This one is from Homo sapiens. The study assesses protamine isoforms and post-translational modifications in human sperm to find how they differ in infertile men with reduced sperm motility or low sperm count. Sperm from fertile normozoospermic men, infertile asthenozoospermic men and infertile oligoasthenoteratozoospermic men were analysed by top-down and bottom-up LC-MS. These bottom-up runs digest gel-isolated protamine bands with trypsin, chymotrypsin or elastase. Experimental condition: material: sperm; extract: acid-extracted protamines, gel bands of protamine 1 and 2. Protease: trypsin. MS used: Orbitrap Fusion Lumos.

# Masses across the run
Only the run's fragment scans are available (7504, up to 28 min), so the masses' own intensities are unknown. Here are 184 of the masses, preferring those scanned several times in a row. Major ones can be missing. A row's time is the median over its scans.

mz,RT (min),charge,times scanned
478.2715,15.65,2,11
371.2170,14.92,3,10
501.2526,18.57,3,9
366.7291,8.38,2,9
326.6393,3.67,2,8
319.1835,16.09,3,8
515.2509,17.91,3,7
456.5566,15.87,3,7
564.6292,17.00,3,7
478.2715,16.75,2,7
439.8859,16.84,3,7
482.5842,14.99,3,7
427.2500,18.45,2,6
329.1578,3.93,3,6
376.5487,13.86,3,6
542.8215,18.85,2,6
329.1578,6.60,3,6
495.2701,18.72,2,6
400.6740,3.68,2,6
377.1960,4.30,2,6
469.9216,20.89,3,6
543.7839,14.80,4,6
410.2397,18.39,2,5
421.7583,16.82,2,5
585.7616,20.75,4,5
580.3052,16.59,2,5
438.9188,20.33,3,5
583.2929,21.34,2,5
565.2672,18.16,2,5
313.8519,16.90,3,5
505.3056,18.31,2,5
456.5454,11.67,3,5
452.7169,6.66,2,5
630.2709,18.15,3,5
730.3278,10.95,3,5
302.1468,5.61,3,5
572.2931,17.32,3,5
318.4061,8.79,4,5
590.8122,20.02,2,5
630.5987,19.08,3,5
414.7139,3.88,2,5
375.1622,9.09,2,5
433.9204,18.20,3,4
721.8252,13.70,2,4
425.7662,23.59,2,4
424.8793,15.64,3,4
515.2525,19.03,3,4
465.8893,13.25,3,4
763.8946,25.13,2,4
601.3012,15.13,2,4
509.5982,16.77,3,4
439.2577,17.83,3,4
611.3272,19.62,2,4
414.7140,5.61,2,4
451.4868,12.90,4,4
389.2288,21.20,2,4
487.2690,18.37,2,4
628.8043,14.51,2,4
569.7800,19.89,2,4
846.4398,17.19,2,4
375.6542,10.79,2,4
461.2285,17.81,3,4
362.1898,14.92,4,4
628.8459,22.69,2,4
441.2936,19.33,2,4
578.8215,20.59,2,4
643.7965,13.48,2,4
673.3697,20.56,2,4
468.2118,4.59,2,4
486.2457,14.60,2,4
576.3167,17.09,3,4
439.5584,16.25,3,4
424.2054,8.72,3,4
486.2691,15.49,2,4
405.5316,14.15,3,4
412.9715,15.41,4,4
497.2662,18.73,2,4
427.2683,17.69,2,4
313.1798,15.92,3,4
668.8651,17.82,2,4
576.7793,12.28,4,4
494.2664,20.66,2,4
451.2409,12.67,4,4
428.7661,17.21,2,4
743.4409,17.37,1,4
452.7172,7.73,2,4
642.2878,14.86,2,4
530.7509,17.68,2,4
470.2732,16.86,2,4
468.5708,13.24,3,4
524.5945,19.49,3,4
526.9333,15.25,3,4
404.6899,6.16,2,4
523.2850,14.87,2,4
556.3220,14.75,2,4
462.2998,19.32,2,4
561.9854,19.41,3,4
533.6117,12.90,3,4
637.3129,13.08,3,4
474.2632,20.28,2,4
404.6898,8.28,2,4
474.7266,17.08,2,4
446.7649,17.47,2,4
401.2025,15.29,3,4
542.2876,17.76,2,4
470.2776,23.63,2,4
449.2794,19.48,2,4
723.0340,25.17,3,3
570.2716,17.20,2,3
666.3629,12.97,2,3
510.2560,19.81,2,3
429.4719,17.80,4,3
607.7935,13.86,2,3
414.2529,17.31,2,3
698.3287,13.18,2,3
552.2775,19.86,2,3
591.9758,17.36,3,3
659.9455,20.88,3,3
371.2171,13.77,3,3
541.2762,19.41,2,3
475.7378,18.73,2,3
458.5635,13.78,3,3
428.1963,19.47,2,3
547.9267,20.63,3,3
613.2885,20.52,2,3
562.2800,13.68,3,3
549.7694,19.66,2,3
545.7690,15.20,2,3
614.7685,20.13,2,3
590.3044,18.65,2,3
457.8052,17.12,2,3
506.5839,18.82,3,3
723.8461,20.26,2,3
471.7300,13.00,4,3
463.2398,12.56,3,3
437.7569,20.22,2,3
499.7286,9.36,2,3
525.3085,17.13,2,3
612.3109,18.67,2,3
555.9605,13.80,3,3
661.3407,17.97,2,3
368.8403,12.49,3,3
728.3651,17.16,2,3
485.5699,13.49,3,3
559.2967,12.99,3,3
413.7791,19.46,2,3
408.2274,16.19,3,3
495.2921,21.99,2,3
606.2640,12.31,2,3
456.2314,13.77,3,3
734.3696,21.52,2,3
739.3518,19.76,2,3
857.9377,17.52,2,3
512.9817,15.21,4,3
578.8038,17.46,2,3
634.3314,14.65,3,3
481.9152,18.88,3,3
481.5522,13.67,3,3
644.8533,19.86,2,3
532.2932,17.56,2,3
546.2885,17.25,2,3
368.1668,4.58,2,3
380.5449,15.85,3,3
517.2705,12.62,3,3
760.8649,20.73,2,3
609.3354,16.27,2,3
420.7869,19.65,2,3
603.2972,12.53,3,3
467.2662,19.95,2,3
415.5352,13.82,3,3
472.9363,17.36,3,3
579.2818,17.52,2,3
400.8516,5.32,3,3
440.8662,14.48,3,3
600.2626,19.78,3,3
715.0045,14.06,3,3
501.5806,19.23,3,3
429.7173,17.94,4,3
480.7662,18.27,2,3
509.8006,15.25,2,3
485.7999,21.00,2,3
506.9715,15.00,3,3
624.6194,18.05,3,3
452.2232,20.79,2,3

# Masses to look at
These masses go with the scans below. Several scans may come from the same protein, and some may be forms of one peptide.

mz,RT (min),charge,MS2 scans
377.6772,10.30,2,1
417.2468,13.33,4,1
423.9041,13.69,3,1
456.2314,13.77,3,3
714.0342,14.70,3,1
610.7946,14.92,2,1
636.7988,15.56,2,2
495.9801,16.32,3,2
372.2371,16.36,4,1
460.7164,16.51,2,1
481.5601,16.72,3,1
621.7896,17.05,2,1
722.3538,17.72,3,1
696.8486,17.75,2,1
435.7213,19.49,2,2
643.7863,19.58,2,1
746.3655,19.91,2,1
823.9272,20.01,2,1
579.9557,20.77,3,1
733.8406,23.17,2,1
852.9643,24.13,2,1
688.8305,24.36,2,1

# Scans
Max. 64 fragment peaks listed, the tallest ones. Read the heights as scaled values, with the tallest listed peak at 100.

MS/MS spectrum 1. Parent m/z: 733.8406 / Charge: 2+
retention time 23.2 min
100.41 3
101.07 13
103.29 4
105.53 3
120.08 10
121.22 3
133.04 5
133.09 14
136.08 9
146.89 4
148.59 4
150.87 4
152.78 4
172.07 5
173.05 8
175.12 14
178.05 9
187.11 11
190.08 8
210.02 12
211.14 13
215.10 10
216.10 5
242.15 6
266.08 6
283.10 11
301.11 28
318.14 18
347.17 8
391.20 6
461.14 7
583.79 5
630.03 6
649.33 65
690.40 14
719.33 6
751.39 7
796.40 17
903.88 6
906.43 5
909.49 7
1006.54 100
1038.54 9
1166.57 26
Assigned peaks: 175.12 -> y(1), 649.33 -> y(5), 796.40 -> y(6), 909.49 -> y(7), 1006.54 -> y(8), 1166.57 -> y(9), 583.79 -> y(9)²⁺, 173.05 -> b(2), 301.11 -> b(3), 461.14 -> b(4), 283.10 -> b(3)-H2O, 211.14 -> int PL, 101.07 -> immonium Q, 120.08 -> immonium F, 133.04 -> immonium C(cam)
Hits:
1. DGQC(+57.02)PLFPFTER	99%
Protein: WAP four-disulfide core domain protein 8 (WFDC8, Q8IUA0)

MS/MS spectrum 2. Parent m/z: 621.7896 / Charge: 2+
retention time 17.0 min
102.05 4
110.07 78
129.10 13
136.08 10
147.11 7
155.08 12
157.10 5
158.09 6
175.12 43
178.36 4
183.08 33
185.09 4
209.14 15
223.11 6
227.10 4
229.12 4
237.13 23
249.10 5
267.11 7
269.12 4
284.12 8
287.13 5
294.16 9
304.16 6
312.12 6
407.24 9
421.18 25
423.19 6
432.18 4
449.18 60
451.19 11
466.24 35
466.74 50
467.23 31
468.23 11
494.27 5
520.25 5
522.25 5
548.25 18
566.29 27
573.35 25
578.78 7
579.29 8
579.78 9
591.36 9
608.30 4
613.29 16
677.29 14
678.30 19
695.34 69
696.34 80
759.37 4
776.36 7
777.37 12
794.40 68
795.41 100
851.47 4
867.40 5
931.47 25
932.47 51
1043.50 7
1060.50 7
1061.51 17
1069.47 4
Assigned peaks: 175.12 -> y(1), 566.29 -> y(4), 695.34 -> y(5), 794.40 -> y(6), 449.18 -> b(4), 548.25 -> b(5), 677.29 -> b(6), 158.09 -> y(1)-NH3, 678.30 -> y(5)-NH3, 777.37 -> y(6)-NH3, 284.12 -> b(3)-H2O, 613.29 -> b(6)-CH4SO, 102.05 -> immonium E, 136.08 -> immonium Y
Hits:
1. VSDM(+15.99)VEDLYR	90%
Protein: TPR and ankyrin repeat-containing protein 1 (TRANK1, O15050)

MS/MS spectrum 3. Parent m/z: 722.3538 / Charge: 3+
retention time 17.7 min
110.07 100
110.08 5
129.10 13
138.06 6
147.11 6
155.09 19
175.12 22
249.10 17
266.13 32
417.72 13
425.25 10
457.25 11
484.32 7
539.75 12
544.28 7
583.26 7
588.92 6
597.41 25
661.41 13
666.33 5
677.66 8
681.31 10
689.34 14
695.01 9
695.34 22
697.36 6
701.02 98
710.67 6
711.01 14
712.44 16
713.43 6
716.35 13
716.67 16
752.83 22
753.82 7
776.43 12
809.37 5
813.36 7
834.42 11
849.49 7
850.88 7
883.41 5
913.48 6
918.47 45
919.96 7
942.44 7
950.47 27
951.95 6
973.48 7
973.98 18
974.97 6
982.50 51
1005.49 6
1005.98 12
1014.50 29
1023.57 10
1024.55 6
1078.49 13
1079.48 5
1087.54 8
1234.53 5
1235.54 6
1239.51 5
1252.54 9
Assigned peaks: 175.12 -> y(1), 661.41 -> y(5), 776.43 -> y(6), 913.48 -> y(7), 457.25 -> y(7)²⁺, 1087.54 -> y(9), 544.28 -> y(9)²⁺, 666.33 -> y(11)²⁺, 950.47 -> y(16)²⁺, 1014.50 -> y(17)²⁺, 266.13 -> b(2), 834.42 -> b(7), 417.72 -> b(7)²⁺, 1078.49 -> b(9), 539.75 -> b(9)²⁺, 583.26 -> b(10)²⁺, 1252.54 -> b(11), 752.83 -> b(13)²⁺, 809.37 -> b(14)²⁺, 484.32 -> y(4)-CH4SO, 597.41 -> y(5)-CH4SO, 425.25 -> y(7)-CH4SO²⁺, 982.50 -> y(8)-H2O, 918.47 -> y(16)-CH4SO²⁺, 1005.49 -> y(17)-H2O²⁺, 1005.98 -> y(17)-NH3²⁺, 249.10 -> b(2)-NH3, 1234.53 -> b(11)-H2O, 1235.54 -> b(11)-NH3, 701.02 -> precursor-CH4SO³⁺, 716.35 -> precursor-H2O³⁺, 716.67 -> precursor-NH3³⁺, 110.07 -> immonium H
Hits:
1. HQSLRPDEDSSHDLM(+15.99)LLR	99%
Protein: Kallikrein-2 (KLK2, P20151)

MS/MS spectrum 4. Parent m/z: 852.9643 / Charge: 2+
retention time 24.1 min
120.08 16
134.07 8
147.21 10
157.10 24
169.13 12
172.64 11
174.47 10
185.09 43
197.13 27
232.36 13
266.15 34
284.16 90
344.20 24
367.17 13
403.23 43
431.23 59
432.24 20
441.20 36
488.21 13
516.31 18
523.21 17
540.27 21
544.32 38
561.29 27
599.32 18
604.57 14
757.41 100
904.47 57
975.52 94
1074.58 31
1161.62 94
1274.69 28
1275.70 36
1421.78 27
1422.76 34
Assigned peaks: 432.24 -> y(4), 561.29 -> y(5), 757.41 -> y(7), 904.47 -> y(8), 975.52 -> y(9), 1074.58 -> y(10), 1161.62 -> y(11), 1274.69 -> y(12), 1421.78 -> y(13), 185.09 -> b(2), 284.16 -> b(3), 431.23 -> b(4), 544.32 -> b(5), 266.15 -> b(3)-H2O, 157.10 -> a(2), 403.23 -> a(4), 169.13 -> int PV-CO, 197.13 -> int PV, 344.20 -> int PVF, 441.20 -> int PVED, 120.08 -> immonium F, 1275.70 -> y(12) isotope
Hits:
1. SPVFLSVAFPVEDVAK	99%
Protein: Isoform 3 of Calcium-binding tyrosine phosphorylation-regulated protein (CABYR, O75952-3)

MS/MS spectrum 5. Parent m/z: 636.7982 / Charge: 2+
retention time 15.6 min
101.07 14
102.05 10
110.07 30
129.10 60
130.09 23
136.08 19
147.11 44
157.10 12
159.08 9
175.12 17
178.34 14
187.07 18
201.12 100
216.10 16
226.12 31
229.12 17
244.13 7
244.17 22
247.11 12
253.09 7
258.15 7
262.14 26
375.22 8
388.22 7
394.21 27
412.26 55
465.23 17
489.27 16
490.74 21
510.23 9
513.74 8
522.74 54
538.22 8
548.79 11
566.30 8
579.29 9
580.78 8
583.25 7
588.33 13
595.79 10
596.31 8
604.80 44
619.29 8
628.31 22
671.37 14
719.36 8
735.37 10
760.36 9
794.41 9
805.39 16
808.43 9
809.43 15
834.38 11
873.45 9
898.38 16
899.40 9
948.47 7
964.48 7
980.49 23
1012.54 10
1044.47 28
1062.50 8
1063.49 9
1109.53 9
Assigned peaks: 147.11 -> y(1), 262.14 -> y(2), 375.22 -> y(3), 489.27 -> y(4), 588.33 -> y(5), 735.37 -> y(6), 465.23 -> y(8)²⁺, 1044.47 -> y(9), 522.74 -> y(9)²⁺, 579.29 -> y(10)²⁺, 229.12 -> b(2), 538.22 -> b(5), 898.38 -> b(8), 129.10 -> y(1)-H2O, 130.09 -> y(1)-NH3, 244.13 -> y(2)-H2O, 808.43 -> y(7)-CH4SO, 980.49 -> y(9)-CH4SO, 490.74 -> y(9)-CH4SO²⁺, 513.74 -> y(9)-H2O²⁺, 834.38 -> b(8)-CH4SO, 201.12 -> a(2), 510.23 -> a(5), 604.80 -> precursor-CH4SO²⁺, 110.07 -> immonium H
Hits:
1. DIDGHM(+15.99)VNLDK	99%
Protein: Phospholipid hydroperoxide glutathione peroxidase GPX4 (GPX4, P36969)

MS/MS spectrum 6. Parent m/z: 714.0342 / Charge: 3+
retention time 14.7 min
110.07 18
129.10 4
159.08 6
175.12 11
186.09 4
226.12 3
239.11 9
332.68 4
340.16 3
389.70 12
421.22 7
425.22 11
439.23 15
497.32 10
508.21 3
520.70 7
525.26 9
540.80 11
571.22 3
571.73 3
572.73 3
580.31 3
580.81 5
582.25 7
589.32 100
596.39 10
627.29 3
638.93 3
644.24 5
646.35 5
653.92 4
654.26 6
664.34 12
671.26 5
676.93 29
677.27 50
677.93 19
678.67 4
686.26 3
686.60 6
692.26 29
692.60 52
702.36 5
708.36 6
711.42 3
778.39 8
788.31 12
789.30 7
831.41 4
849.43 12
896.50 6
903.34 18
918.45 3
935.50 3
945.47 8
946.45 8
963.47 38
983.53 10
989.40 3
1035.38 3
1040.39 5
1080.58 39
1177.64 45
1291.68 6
Assigned peaks: 497.32 -> y(4), 596.39 -> y(5), 711.42 -> y(6), 896.50 -> y(8), 983.53 -> y(9), 1080.58 -> y(10), 540.80 -> y(10)²⁺, 1177.64 -> y(11), 589.32 -> y(11)²⁺, 1291.68 -> y(12), 646.35 -> y(12)²⁺, 239.11 -> b(2), 439.23 -> b(4), 664.34 -> b(6), 332.68 -> b(6)²⁺, 778.39 -> b(7), 389.70 -> b(7)²⁺, 849.43 -> b(8), 425.22 -> b(8)²⁺, 963.47 -> b(9), 129.10 -> y(1)-H2O, 580.31 -> y(11)-H2O²⁺, 580.81 -> y(11)-NH3²⁺, 421.22 -> b(4)-H2O, 831.41 -> b(8)-H2O, 945.47 -> b(9)-H2O, 946.45 -> b(9)-NH3, 708.36 -> precursor-NH3³⁺, 186.09 -> int NA, 226.12 -> int PQ, 340.16 -> int PQN, 582.25 -> int PPSGQD, 110.07 -> immonium H
Hits:
1. HTLSPQNANPPSGQDVPRPK	99%
Protein: Isoform 3 of Calcium-binding tyrosine phosphorylation-regulated protein (CABYR, O75952-3)

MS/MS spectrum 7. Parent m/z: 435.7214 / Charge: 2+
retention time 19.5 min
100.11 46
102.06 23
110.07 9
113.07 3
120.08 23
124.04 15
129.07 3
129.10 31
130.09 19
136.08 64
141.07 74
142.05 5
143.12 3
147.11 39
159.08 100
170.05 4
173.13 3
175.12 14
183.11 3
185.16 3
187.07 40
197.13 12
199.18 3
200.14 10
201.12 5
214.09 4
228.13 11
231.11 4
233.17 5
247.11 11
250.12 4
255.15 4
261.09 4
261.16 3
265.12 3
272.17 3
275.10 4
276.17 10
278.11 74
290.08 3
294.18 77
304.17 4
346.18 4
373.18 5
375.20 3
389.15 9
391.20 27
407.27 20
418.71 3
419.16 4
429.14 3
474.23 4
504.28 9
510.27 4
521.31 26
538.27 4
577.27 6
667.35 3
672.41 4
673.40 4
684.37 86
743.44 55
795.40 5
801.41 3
Assigned peaks: 147.11 -> y(1), 294.18 -> y(2), 407.27 -> y(3), 521.31 -> y(4), 261.16 -> y(4)²⁺, 684.37 -> y(5), 187.07 -> b(2), 129.10 -> y(1)-H2O, 130.09 -> y(1)-NH3, 276.17 -> y(2)-H2O, 504.28 -> y(4)-NH3, 667.35 -> y(5)-NH3, 795.40 -> y(6)-H2O, 159.08 -> a(2), 200.14 -> int NI-CO, 228.13 -> int NI, 250.12 -> int YN-CO, 278.11 -> int YN, 375.20 -> int NIF, 391.20 -> int YNI, 102.06 -> immonium E, 120.08 -> immonium F, 136.08 -> immonium Y
Hits:
1. GEYNIFK	99%
Protein: Golgi-associated RAB2 interactor protein 3 (GARIN3, Q8TC56)

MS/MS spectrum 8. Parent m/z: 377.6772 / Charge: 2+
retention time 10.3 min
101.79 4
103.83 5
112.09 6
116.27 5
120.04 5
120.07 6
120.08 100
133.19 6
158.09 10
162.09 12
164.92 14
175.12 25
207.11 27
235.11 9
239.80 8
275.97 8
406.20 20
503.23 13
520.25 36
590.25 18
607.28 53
Assigned peaks: 175.12 -> y(1), 406.20 -> y(4), 520.25 -> y(5), 607.28 -> y(6), 235.11 -> b(2), 158.09 -> y(1)-NH3, 503.23 -> y(5)-NH3, 590.25 -> y(6)-NH3, 207.11 -> a(2), 112.09 -> immonium R-NH3, 120.08 -> immonium F
Hits:
1. FSNSGSR	99%
Protein: Phospholipase A2, membrane associated (PLA2G2A, P14555)

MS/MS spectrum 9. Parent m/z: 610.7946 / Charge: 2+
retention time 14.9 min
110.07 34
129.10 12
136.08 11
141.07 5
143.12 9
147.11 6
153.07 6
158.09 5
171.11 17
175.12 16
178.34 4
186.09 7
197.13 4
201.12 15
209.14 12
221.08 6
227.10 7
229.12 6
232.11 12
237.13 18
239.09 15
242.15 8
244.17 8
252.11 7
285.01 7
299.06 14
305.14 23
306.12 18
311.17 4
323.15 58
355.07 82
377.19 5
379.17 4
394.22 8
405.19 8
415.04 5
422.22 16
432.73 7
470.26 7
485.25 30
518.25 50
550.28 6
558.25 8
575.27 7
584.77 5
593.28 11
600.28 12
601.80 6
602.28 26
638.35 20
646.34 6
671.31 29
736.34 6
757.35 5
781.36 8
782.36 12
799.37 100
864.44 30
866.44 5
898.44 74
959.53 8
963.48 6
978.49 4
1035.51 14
Assigned peaks: 175.12 -> y(1), 485.25 -> y(3), 600.28 -> y(4), 671.31 -> y(5), 799.37 -> y(6), 898.44 -> y(7), 1035.51 -> y(8), 518.25 -> y(8)²⁺, 575.27 -> y(9)²⁺, 186.09 -> b(2), 323.15 -> b(3), 422.22 -> b(4), 550.28 -> b(5), 736.34 -> b(7), 781.36 -> y(6)-H2O, 305.14 -> b(3)-H2O, 306.12 -> b(3)-NH3, 405.19 -> b(4)-NH3, 158.09 -> a(2), 394.22 -> a(4), 602.28 -> precursor-NH3²⁺, 209.14 -> int HV-CO, 237.13 -> int HV, 252.11 -> int NH, 110.07 -> immonium H, 136.08 -> immonium Y
Hits:
1. ANHVQADFYR	99%
Protein: Cilia- and flagella-associated protein 90 (CFAP90, A4QMS7)

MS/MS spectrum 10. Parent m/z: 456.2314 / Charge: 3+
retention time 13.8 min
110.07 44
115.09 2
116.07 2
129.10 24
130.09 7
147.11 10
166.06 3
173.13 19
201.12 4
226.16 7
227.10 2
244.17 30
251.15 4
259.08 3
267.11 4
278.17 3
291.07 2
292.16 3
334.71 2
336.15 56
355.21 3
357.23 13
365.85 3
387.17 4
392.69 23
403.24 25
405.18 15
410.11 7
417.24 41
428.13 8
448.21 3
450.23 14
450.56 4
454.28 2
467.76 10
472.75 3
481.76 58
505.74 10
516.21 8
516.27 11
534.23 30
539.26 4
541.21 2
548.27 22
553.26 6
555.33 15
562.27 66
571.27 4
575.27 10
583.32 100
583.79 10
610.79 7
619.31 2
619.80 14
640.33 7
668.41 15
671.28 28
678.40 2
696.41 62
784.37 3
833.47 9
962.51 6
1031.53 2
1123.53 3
Assigned peaks: 147.11 -> y(1), 244.17 -> y(2), 962.51 -> y(8), 481.76 -> y(8)²⁺, 405.18 -> b(4), 1123.53 -> b(10), 562.27 -> b(10)²⁺, 610.79 -> b(11)²⁺, 129.10 -> y(1)-H2O, 130.09 -> y(1)-NH3, 226.16 -> y(2)-H2O, 472.75 -> y(8)-H2O²⁺, 1031.53 -> y(9)-H2O, 516.27 -> y(9)-H2O²⁺, 387.17 -> b(4)-H2O, 553.26 -> b(10)-H2O²⁺, 450.23 -> precursor-H2O³⁺, 450.56 -> precursor-NH3³⁺
Hits:
1. GYPSLM(+15.99)RSQSPK	90%
Protein: Tripartite motif-containing protein 29 (TRIM29, Q14134)

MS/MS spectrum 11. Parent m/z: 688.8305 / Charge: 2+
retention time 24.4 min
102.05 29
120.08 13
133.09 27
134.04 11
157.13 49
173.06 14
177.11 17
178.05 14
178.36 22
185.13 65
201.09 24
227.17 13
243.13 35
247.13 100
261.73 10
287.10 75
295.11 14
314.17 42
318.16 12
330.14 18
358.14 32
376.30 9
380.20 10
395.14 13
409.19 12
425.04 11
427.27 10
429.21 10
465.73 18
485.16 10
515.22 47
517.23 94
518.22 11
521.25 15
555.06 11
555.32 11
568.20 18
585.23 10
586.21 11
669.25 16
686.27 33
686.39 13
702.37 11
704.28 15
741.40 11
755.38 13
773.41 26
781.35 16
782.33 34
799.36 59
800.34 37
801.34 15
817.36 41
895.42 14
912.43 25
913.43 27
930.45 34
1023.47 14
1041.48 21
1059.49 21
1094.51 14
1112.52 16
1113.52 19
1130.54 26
Assigned peaks: 134.04 -> y(1), 247.13 -> y(2), 318.16 -> y(3), 173.06 -> b(2), 287.10 -> b(3), 358.14 -> b(4), 704.28 -> b(8), 817.36 -> b(9), 930.45 -> b(10), 1059.49 -> b(11), 1130.54 -> b(12), 485.16 -> b(6)-NH3, 585.23 -> b(7)-H2O, 586.21 -> b(7)-NH3, 686.27 -> b(8)-H2O, 799.36 -> b(9)-H2O, 800.34 -> b(9)-NH3, 912.43 -> b(10)-H2O, 913.43 -> b(10)-NH3, 1041.48 -> b(11)-H2O, 1112.52 -> b(12)-H2O, 330.14 -> a(4), 157.13 -> int AL-CO, 185.13 -> int AL, 201.09 -> int EA, 227.17 -> int LL, 243.13 -> int LE, 314.17 -> int LEA, 102.05 -> immonium E, 1113.52 -> b(12)-H2O isotope
Hits:
1. DGNASGTTLLEALD	99%
Protein: Elongation factor 1-alpha 1 (EEF1A1, P68104) (or a close relative)

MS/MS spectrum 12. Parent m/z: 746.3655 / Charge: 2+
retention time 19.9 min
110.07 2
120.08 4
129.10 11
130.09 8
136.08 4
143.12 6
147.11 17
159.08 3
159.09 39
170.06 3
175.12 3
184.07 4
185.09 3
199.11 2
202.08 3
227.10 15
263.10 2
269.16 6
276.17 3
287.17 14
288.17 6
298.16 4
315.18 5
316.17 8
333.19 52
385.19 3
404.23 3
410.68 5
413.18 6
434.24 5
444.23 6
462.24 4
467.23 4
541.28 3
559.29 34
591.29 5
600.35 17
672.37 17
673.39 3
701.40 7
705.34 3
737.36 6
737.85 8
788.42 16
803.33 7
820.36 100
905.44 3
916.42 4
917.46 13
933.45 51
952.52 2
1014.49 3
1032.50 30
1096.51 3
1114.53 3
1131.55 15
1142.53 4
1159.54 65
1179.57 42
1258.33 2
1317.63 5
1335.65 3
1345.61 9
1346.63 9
Assigned peaks: 147.11 -> y(1), 333.19 -> y(2), 559.29 -> y(4), 672.37 -> y(5), 1335.65 -> y(11), 462.24 -> b(4), 591.29 -> b(5), 705.34 -> b(6), 820.36 -> b(7), 410.68 -> b(7)²⁺, 933.45 -> b(8), 467.23 -> b(8)²⁺, 1159.54 -> b(10), 1345.61 -> b(11), 129.10 -> y(1)-H2O, 130.09 -> y(1)-NH3, 316.17 -> y(2)-NH3, 541.28 -> y(4)-H2O, 1317.63 -> y(11)-H2O, 444.23 -> b(4)-H2O, 803.33 -> b(7)-NH3, 916.42 -> b(8)-NH3, 1142.53 -> b(10)-NH3, 905.44 -> a(8), 1131.55 -> a(10), 737.36 -> precursor-H2O²⁺, 737.85 -> precursor-NH3²⁺, 159.08 -> int AS, 199.11 -> int PE-CO, 227.10 -> int PE, 413.18 -> int PEW, 120.08 -> immonium F, 159.09 -> immonium W
Hits:
1. RFASENDLPEWK	99%
Protein: Ran-specific GTPase-activating protein (RANBP1, P43487)

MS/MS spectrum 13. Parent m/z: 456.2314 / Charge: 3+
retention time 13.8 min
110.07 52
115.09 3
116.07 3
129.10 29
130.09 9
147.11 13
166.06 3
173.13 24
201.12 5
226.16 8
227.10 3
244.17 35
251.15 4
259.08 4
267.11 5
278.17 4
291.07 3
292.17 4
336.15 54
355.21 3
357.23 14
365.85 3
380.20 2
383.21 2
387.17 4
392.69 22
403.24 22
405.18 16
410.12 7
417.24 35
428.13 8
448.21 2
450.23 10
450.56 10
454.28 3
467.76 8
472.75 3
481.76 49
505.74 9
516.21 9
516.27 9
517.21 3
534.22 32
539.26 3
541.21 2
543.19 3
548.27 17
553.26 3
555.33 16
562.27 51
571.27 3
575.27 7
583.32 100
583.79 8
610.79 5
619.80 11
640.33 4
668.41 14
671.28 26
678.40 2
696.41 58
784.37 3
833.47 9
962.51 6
The same precursor as scan 10 and at about the same time. Shared peaks include that scan's b(4), b(10)²⁺, b(11)²⁺, y(1), y(2), y(8) and y(8)²⁺.
Assigned peaks: 147.11 -> y(1), 244.17 -> y(2), 962.51 -> y(8), 481.76 -> y(8)²⁺, 405.18 -> b(4), 562.27 -> b(10)²⁺, 610.79 -> b(11)²⁺, 129.10 -> y(1)-H2O, 130.09 -> y(1)-NH3, 226.16 -> y(2)-H2O, 472.75 -> y(8)-H2O²⁺, 516.27 -> y(9)-H2O²⁺, 387.17 -> b(4)-H2O, 553.26 -> b(10)-H2O²⁺, 450.23 -> precursor-H2O³⁺, 450.56 -> precursor-NH3³⁺
Hits:
1. GYPSLM(+15.99)RSQSPK	90%
Protein: Tripartite motif-containing protein 29 (TRIM29, Q14134)

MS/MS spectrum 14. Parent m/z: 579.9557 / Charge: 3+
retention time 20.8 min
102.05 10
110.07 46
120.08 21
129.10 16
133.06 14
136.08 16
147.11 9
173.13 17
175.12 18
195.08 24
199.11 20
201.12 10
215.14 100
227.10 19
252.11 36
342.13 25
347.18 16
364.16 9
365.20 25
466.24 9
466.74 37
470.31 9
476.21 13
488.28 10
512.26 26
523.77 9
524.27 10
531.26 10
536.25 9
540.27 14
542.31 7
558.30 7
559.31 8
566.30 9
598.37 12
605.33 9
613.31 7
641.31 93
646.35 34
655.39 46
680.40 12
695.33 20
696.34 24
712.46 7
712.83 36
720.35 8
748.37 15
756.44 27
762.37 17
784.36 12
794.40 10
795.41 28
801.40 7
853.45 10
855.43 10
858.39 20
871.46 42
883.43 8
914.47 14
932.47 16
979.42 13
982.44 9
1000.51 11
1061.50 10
Assigned peaks: 215.14 -> y(2), 470.31 -> y(4), 598.37 -> y(5), 655.39 -> y(6), 756.44 -> y(7), 871.46 -> y(8), 1000.51 -> y(9), 252.11 -> b(2), 365.20 -> b(3), 512.26 -> b(4), 641.31 -> b(5), 982.44 -> b(8), 712.83 -> b(12)²⁺, 762.37 -> b(13)²⁺, 853.45 -> y(8)-H2O, 540.27 -> y(10)-H2O²⁺, 347.18 -> b(3)-H2O, 720.35 -> b(6)-H2O, 613.31 -> a(5), 199.11 -> int EP-CO, 227.10 -> int EP, 342.13 -> int PED, 102.05 -> immonium E, 110.07 -> immonium H, 120.08 -> immonium F
Hits:
1. HNLFEPEDTGQRVPV	99%
Protein: Kallikrein-2 (KLK2, P20151)

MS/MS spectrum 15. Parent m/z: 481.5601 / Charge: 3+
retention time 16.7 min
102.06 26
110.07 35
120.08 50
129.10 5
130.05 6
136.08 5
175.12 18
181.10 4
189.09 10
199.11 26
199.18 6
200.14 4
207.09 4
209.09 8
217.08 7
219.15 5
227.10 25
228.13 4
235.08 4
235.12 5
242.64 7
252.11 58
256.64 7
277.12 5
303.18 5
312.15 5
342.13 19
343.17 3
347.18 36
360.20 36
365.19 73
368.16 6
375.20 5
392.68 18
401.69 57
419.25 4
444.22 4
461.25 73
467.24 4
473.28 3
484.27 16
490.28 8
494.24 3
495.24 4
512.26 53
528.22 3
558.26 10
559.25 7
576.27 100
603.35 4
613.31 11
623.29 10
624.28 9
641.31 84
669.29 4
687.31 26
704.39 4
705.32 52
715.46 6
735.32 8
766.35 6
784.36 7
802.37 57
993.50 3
Against scan 14, the neutral mass is about 295.19 Da lighter. Shared peaks include that scan's b(2), b(3), b(4) and b(5). Moved by the same mass: scan 14's y(4) to 175.12 (y(1) here), y(5) to 303.18 (y(2) here), y(6) to 360.20 (y(3) here), y(7) to 461.25 (y(4) here), y(8) to 576.27 (y(5) here).
Assigned peaks: 175.12 -> y(1), 303.18 -> y(2), 360.20 -> y(3), 461.25 -> y(4), 576.27 -> y(5), 705.32 -> y(6), 802.37 -> y(7), 401.69 -> y(7)²⁺, 252.11 -> b(2), 365.19 -> b(3), 512.26 -> b(4), 256.64 -> b(4)²⁺, 641.31 -> b(5), 343.17 -> y(3)-NH3, 444.22 -> y(4)-NH3, 558.26 -> y(5)-H2O, 559.25 -> y(5)-NH3, 687.31 -> y(6)-H2O, 784.36 -> y(7)-H2O, 392.68 -> y(7)-H2O²⁺, 235.08 -> b(2)-NH3, 347.18 -> b(3)-H2O, 495.24 -> b(4)-NH3, 623.29 -> b(5)-H2O, 624.28 -> b(5)-NH3, 312.15 -> b(5)-H2O²⁺, 484.27 -> a(4), 613.31 -> a(5), 189.09 -> int DT-CO, 199.11 -> int EP-CO, 200.14 -> int NL-CO, 209.09 -> int EP-H2O, 217.08 -> int DT, 227.10 -> int EP, 228.13 -> int NL, 277.12 -> int FE, 342.13 -> int PED, 375.20 -> int NLF, 102.06 -> immonium E, 110.07 -> immonium H, 120.08 -> immonium F
Hits:
1. HNLFEPEDTGQR	99%
Protein: Kallikrein-2 (KLK2, P20151)

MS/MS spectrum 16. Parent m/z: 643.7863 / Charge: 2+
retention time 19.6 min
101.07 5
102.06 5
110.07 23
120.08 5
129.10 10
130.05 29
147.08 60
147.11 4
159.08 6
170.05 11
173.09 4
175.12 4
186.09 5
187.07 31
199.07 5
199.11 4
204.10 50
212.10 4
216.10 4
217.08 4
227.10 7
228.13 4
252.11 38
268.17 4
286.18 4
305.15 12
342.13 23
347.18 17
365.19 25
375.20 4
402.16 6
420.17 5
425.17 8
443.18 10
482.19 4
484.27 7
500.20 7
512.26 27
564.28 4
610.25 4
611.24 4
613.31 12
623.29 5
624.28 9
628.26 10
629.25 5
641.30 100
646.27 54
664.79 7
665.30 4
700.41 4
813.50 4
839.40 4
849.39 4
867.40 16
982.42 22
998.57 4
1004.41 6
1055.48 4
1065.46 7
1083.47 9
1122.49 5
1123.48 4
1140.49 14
Against scan 15, this peptide measures about 156.10 Da lighter. The peaks in common include scan 15's b(2), b(3), b(4) and b(5). Moved by the same mass: that scan's y(2) to 147.08 (y(1) here), y(3) to 204.10 (y(2) here), y(4) to 305.15 (y(3) here), y(5) to 420.17 (y(4) here), y(7) to 646.27 (y(6) here).
Assigned peaks: 147.08 -> y(1), 204.10 -> y(2), 305.15 -> y(3), 420.17 -> y(4), 646.27 -> y(6), 252.11 -> b(2), 365.19 -> b(3), 512.26 -> b(4), 641.30 -> b(5), 867.40 -> b(7), 982.42 -> b(8), 1083.47 -> b(9), 1140.49 -> b(10), 130.05 -> y(1)-NH3, 186.09 -> y(2)-H2O, 187.07 -> y(2)-NH3, 402.16 -> y(4)-H2O, 628.26 -> y(6)-H2O, 629.25 -> y(6)-NH3, 347.18 -> b(3)-H2O, 623.29 -> b(5)-H2O, 624.28 -> b(5)-NH3, 849.39 -> b(7)-H2O, 1065.46 -> b(9)-H2O, 1122.49 -> b(10)-H2O, 1123.48 -> b(10)-NH3, 484.27 -> a(4), 613.31 -> a(5), 839.40 -> a(7), 1055.48 -> a(9), 159.08 -> int TG, 199.07 -> int DT-H2O, 199.11 -> int EP-CO, 217.08 -> int DT, 227.10 -> int EP, 228.13 -> int NL, 342.13 -> int PED, 375.20 -> int NLF, 443.18 -> int PEDT, 500.20 -> int PEDTG, 101.07 -> immonium Q, 102.06 -> immonium E, 110.07 -> immonium H, 120.08 -> immonium F
Hits:
1. HNLFEPEDTGQ	99%
Protein: Kallikrein-2 (KLK2, P20151)

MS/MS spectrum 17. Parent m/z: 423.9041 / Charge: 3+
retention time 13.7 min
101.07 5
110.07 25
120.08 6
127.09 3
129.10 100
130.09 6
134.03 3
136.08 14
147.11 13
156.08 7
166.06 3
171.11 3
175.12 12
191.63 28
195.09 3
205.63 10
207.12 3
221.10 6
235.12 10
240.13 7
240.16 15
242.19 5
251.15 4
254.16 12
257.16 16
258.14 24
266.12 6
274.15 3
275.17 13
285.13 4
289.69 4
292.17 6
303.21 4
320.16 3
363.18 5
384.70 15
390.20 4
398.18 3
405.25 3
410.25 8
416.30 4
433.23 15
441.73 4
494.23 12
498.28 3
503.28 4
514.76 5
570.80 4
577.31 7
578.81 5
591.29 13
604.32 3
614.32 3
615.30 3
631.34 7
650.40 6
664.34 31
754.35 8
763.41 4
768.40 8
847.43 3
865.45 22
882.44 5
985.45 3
Assigned peaks: 147.11 -> y(1), 275.17 -> y(2), 390.20 -> y(3), 503.28 -> y(4), 631.34 -> y(5), 768.40 -> y(6), 384.70 -> y(6)²⁺, 865.45 -> y(7), 433.23 -> y(7)²⁺, 514.76 -> y(8)²⁺, 578.81 -> y(9)²⁺, 242.19 -> b(2), 405.25 -> b(3), 498.28 -> b(8)²⁺, 129.10 -> y(1)-H2O, 130.09 -> y(1)-NH3, 257.16 -> y(2)-H2O, 258.14 -> y(2)-NH3, 614.32 -> y(5)-NH3, 363.18 -> int PHQ, 398.18 -> int YPH, 591.29 -> int PHQLD, 101.07 -> immonium Q, 110.07 -> immonium H, 136.08 -> immonium Y
Hits:
1. IKYPHQLDQK	99%
Protein: Tubulin-specific chaperone E (TBCE, Q15813)

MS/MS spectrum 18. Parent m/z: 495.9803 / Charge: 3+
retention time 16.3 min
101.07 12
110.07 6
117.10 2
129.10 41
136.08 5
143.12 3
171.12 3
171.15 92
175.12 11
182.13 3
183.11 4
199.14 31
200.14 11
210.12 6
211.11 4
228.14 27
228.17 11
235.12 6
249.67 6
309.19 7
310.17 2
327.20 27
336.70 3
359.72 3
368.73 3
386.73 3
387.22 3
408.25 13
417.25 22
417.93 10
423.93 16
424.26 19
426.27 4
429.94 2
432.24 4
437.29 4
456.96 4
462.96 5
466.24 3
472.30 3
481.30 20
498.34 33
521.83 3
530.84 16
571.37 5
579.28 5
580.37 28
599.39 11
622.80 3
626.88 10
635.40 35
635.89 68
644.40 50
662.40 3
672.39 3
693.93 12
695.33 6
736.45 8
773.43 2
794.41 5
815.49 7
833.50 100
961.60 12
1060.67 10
Assigned peaks: 175.12 -> y(1), 498.34 -> y(4), 249.67 -> y(4)²⁺, 599.39 -> y(5), 736.45 -> y(6), 368.73 -> y(6)²⁺, 833.50 -> y(7), 417.25 -> y(7)²⁺, 961.60 -> y(8), 481.30 -> y(8)²⁺, 1060.67 -> y(9), 530.84 -> y(9)²⁺, 580.37 -> y(10)²⁺, 644.40 -> y(11)²⁺, 429.94 -> y(11)³⁺, 693.93 -> y(12)²⁺, 462.96 -> y(12)³⁺, 199.14 -> b(2), 327.20 -> b(3), 426.27 -> b(4), 359.72 -> y(6)-H2O²⁺, 815.49 -> y(7)-H2O, 408.25 -> y(7)-H2O²⁺, 472.30 -> y(8)-H2O²⁺, 521.83 -> y(9)-H2O²⁺, 571.37 -> y(10)-H2O²⁺, 635.40 -> y(11)-H2O²⁺, 635.89 -> y(11)-NH3²⁺, 309.19 -> b(3)-H2O, 171.15 -> a(2), 200.14 -> int VQ-CO, 228.14 -> int VQ, 228.17 -> int VK, 235.12 -> int PH, 101.07 -> immonium Q, 110.07 -> immonium H
Hits:
1. VVQVVKPHTPLIR	99%
Protein: Alpha-ketoglutarate dehydrogenase component 4 (KGD4, P82909)

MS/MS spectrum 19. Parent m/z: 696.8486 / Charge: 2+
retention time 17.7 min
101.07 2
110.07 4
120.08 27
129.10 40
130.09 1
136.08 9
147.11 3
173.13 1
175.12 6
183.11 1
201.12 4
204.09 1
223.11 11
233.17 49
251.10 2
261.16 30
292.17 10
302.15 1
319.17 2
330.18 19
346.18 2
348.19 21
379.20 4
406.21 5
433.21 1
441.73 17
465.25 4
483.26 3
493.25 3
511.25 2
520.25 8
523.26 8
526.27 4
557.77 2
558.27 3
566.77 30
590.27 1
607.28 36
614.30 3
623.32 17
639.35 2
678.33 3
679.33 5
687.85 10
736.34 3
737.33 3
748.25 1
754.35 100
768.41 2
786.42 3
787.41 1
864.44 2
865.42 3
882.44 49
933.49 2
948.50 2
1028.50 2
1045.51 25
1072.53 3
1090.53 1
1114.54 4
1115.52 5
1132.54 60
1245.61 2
Relative to scan 8, this peptide measures about 638.34 Da heavier. Recurring here: that scan's y(1), y(4), y(5) and y(6).
Assigned peaks: 175.12 -> y(1), 319.17 -> y(3), 406.21 -> y(4), 520.25 -> y(5), 607.28 -> y(6), 754.35 -> y(7), 882.44 -> y(8), 441.73 -> y(8)²⁺, 1045.51 -> y(9), 523.26 -> y(9)²⁺, 1132.54 -> y(10), 566.77 -> y(10)²⁺, 623.32 -> y(11)²⁺, 261.16 -> b(2), 348.19 -> b(3), 511.25 -> b(4), 639.35 -> b(5), 786.42 -> b(6), 302.15 -> y(3)-NH3, 736.34 -> y(7)-H2O, 737.33 -> y(7)-NH3, 864.44 -> y(8)-H2O, 865.42 -> y(8)-NH3, 433.21 -> y(8)-NH3²⁺, 1115.52 -> y(10)-NH3, 614.30 -> y(11)-H2O²⁺, 330.18 -> b(3)-H2O, 493.25 -> b(4)-H2O, 768.41 -> b(6)-H2O, 557.77 -> b(10)-NH3²⁺, 233.17 -> a(2), 483.26 -> a(4), 687.85 -> precursor-H2O²⁺, 173.13 -> int LS-CO, 183.11 -> int LS-H2O, 201.12 -> int LS, 223.11 -> int SY-CO, 251.10 -> int SY, 292.17 -> int YK, 379.20 -> int SYK, 120.08 -> immonium F, 136.08 -> immonium Y, 558.27 -> b(10)-NH3²⁺ isotope
Hits:
1. FLSYKFSNSGSR	99%
Protein: Phospholipase A2, membrane associated (PLA2G2A, P14555)

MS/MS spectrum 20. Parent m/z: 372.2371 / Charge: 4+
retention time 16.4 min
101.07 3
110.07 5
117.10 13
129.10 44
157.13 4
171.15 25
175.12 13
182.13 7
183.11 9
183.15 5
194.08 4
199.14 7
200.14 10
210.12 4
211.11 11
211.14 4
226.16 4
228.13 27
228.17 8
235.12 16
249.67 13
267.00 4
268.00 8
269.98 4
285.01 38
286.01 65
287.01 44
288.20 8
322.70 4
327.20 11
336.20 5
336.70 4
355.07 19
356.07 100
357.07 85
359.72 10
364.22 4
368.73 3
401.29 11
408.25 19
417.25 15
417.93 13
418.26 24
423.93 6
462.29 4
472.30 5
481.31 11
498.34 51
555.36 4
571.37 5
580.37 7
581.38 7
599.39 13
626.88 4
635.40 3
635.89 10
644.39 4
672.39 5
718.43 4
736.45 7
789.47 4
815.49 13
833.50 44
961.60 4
Same neutral mass as scan 18, at another charge and at about the same time. Recurring here: scan 18's y(5), y(6), y(6)²⁺, y(7), y(7)²⁺, y(8), y(8)²⁺ and y(10)²⁺.
Assigned peaks: 175.12 -> y(1), 288.20 -> y(2), 401.29 -> y(3), 498.34 -> y(4), 249.67 -> y(4)²⁺, 599.39 -> y(5), 736.45 -> y(6), 368.73 -> y(6)²⁺, 833.50 -> y(7), 417.25 -> y(7)²⁺, 961.60 -> y(8), 481.31 -> y(8)²⁺, 580.37 -> y(10)²⁺, 199.14 -> b(2), 327.20 -> b(3), 581.38 -> y(5)-H2O, 718.43 -> y(6)-H2O, 359.72 -> y(6)-H2O²⁺, 815.49 -> y(7)-H2O, 408.25 -> y(7)-H2O²⁺, 472.30 -> y(8)-H2O²⁺, 571.37 -> y(10)-H2O²⁺, 635.40 -> y(11)-H2O²⁺, 635.89 -> y(11)-NH3²⁺, 171.15 -> a(2), 462.29 -> int VKPH, 101.07 -> immonium Q, 110.07 -> immonium H
Hits:
1. VVQVVKPHTPLIR	99%
Protein: Alpha-ketoglutarate dehydrogenase component 4 (KGD4, P82909)

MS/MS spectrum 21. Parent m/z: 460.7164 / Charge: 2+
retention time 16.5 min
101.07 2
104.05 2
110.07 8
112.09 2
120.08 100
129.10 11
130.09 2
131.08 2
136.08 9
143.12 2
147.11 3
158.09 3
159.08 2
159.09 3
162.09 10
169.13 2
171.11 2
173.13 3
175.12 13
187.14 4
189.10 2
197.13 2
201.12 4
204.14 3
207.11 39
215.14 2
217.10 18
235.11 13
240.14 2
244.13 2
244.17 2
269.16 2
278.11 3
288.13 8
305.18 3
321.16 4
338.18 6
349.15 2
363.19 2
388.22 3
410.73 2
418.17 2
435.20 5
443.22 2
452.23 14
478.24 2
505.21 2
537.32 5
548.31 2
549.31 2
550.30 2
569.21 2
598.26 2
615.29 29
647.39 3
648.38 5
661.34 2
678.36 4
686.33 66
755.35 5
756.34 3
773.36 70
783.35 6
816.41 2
Assigned peaks: 175.12 -> y(1), 338.18 -> y(2), 452.23 -> y(3), 615.29 -> y(4), 686.33 -> y(5), 773.36 -> y(6), 235.11 -> b(2), 158.09 -> y(1)-NH3, 321.16 -> y(2)-NH3, 435.20 -> y(3)-NH3, 598.26 -> y(4)-NH3, 755.35 -> y(6)-H2O, 756.34 -> y(6)-NH3, 217.10 -> b(2)-H2O, 288.13 -> b(3)-H2O, 207.11 -> a(2), 131.08 -> int SA-CO, 159.08 -> int SA, 278.11 -> int YN, 349.15 -> int AYN, 112.09 -> immonium R-NH3, 120.08 -> immonium F, 136.08 -> immonium Y
Hits:
1. FSAYNYR	99%
Protein: LYR motif-containing protein 4 (LYRM4, Q9HD34)

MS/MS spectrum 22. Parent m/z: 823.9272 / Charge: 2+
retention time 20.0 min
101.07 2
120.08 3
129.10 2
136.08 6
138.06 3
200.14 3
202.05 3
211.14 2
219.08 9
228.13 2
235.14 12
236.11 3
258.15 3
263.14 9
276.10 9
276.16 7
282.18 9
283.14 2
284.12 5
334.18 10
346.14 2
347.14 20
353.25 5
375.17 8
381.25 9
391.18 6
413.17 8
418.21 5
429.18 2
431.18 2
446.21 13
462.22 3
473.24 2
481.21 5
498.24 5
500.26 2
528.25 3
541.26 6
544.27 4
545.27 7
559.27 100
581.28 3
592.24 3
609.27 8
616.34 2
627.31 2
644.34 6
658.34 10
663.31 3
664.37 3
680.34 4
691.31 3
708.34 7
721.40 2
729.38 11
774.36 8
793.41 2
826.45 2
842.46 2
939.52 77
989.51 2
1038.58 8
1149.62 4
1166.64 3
Assigned peaks: 276.16 -> y(2), 391.18 -> y(3), 462.22 -> y(4), 559.27 -> y(5), 658.34 -> y(6), 729.38 -> y(7), 842.46 -> y(8), 939.52 -> y(9), 1038.58 -> y(10), 1166.64 -> y(11), 263.14 -> b(2), 334.18 -> b(3), 481.21 -> b(4), 609.27 -> b(5), 708.34 -> b(6), 989.51 -> b(9), 129.10 -> y(1)-H2O, 258.15 -> y(2)-H2O, 541.26 -> y(5)-H2O, 1149.62 -> y(11)-NH3, 545.27 -> b(5)-CH4SO, 592.24 -> b(5)-NH3, 644.34 -> b(6)-CH4SO, 691.31 -> b(6)-NH3, 235.14 -> a(2), 581.28 -> a(5), 680.34 -> a(6), 200.14 -> int QV-CO, 211.14 -> int PI, 219.08 -> int AM(+15.99), 228.13 -> int QV, 276.10 -> int M(+15.99)Q, 282.18 -> int PIA, 284.12 -> int PAD, 347.14 -> int AM(+15.99)Q, 375.17 -> int M(+15.99)QV, 381.25 -> int VPIA, 413.17 -> int PADE, 446.21 -> int VAM(+15.99)Q, 101.07 -> immonium Q, 136.08 -> immonium Y
Hits:
1. YVAM(+15.99)QVPIAVPADEK	99%
Protein: Isoform 3 of Calcium-binding tyrosine phosphorylation-regulated protein (CABYR, O75952-3)

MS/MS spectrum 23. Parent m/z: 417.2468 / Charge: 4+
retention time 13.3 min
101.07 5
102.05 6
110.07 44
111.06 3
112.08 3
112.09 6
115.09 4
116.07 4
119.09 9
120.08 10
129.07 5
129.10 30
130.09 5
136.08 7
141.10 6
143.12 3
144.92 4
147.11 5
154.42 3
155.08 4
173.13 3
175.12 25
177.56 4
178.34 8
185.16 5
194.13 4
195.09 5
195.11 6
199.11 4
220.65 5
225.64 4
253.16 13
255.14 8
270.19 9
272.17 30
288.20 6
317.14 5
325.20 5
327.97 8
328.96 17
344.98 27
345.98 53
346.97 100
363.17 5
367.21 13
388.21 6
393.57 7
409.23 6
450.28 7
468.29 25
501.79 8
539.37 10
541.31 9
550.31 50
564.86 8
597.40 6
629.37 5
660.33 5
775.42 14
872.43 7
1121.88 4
Assigned peaks: 175.12 -> y(1), 272.17 -> y(2), 409.23 -> y(3), 775.42 -> y(7), 388.21 -> y(7)²⁺, 501.79 -> y(9)²⁺, 550.31 -> y(10)²⁺, 367.21 -> y(10)³⁺, 270.19 -> b(2), 468.29 -> b(4), 629.37 -> b(12)²⁺, 255.14 -> y(2)-NH3, 541.31 -> y(10)-H2O²⁺, 253.16 -> b(2)-NH3, 450.28 -> b(4)-H2O, 225.64 -> b(4)-H2O²⁺, 325.20 -> int PAR, 110.07 -> immonium H, 112.09 -> immonium R-NH3
Hits:
1. LRPTVPARPPATHPR	99%
Protein: Protein Shroom1 (SHROOM1, Q2M3G4)

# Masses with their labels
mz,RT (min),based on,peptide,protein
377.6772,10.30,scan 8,FSNSGSR,PLA2G2A
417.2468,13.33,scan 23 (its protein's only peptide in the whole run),LRPTVPARPPATHPR,SHROOM1 (rests on one peptide)
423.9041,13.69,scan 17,IKYPHQLDQK,TBCE
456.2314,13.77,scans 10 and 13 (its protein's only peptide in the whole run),GYPSLM(+15.99)RSQSPK,TRIM29 (rests on one peptide)
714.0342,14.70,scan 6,HTLSPQNANPPSGQDVPRPK,CABYR
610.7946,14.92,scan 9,ANHVQADFYR,CFAP90
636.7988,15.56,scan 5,DIDGHM(+15.99)VNLDK,GPX4
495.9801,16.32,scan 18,VVQVVKPHTPLIR,KGD4
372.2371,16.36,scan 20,VVQVVKPHTPLIR,KGD4
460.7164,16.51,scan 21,FSAYNYR,LYRM4
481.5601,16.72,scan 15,HNLFEPEDTGQR,KLK2
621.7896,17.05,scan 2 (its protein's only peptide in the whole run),VSDM(+15.99)VEDLYR,TRANK1 (rests on one peptide)
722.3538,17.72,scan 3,HQSLRPDEDSSHDLM(+15.99)LLR,KLK2
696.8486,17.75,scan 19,FLSYKFSNSGSR,PLA2G2A
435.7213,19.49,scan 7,GEYNIFK,GARIN3
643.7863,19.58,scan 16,HNLFEPEDTGQ,KLK2
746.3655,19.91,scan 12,RFASENDLPEWK,RANBP1
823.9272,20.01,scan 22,YVAM(+15.99)QVPIAVPADEK,CABYR
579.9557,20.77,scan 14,HNLFEPEDTGQRVPV,KLK2
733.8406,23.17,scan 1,DGQC(+57.02)PLFPFTER,WFDC8
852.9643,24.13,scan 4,SPVFLSVAFPVEDVAK,CABYR
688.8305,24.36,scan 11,DGNASGTTLLEALD,EEF1A1 (or a close relative)

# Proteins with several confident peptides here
- Scans 3, 14, 15 and 16: 4 peptides of Kallikrein-2 (KLK2, P20151). These scans cover residues 78-92 and 108-125 of its 261 residues.
- Scans 4, 6 and 22: 3 peptides of Isoform 3 of Calcium-binding tyrosine phosphorylation-regulated protein (CABYR, O75952-3). These scans cover residues 290-304 and 308-343 of its 379 residues.
- Scans 8 and 19: 2 peptides of Phospholipase A2, membrane associated (PLA2G2A, P14555). These scans cover residues 83-94 of its 144 residues.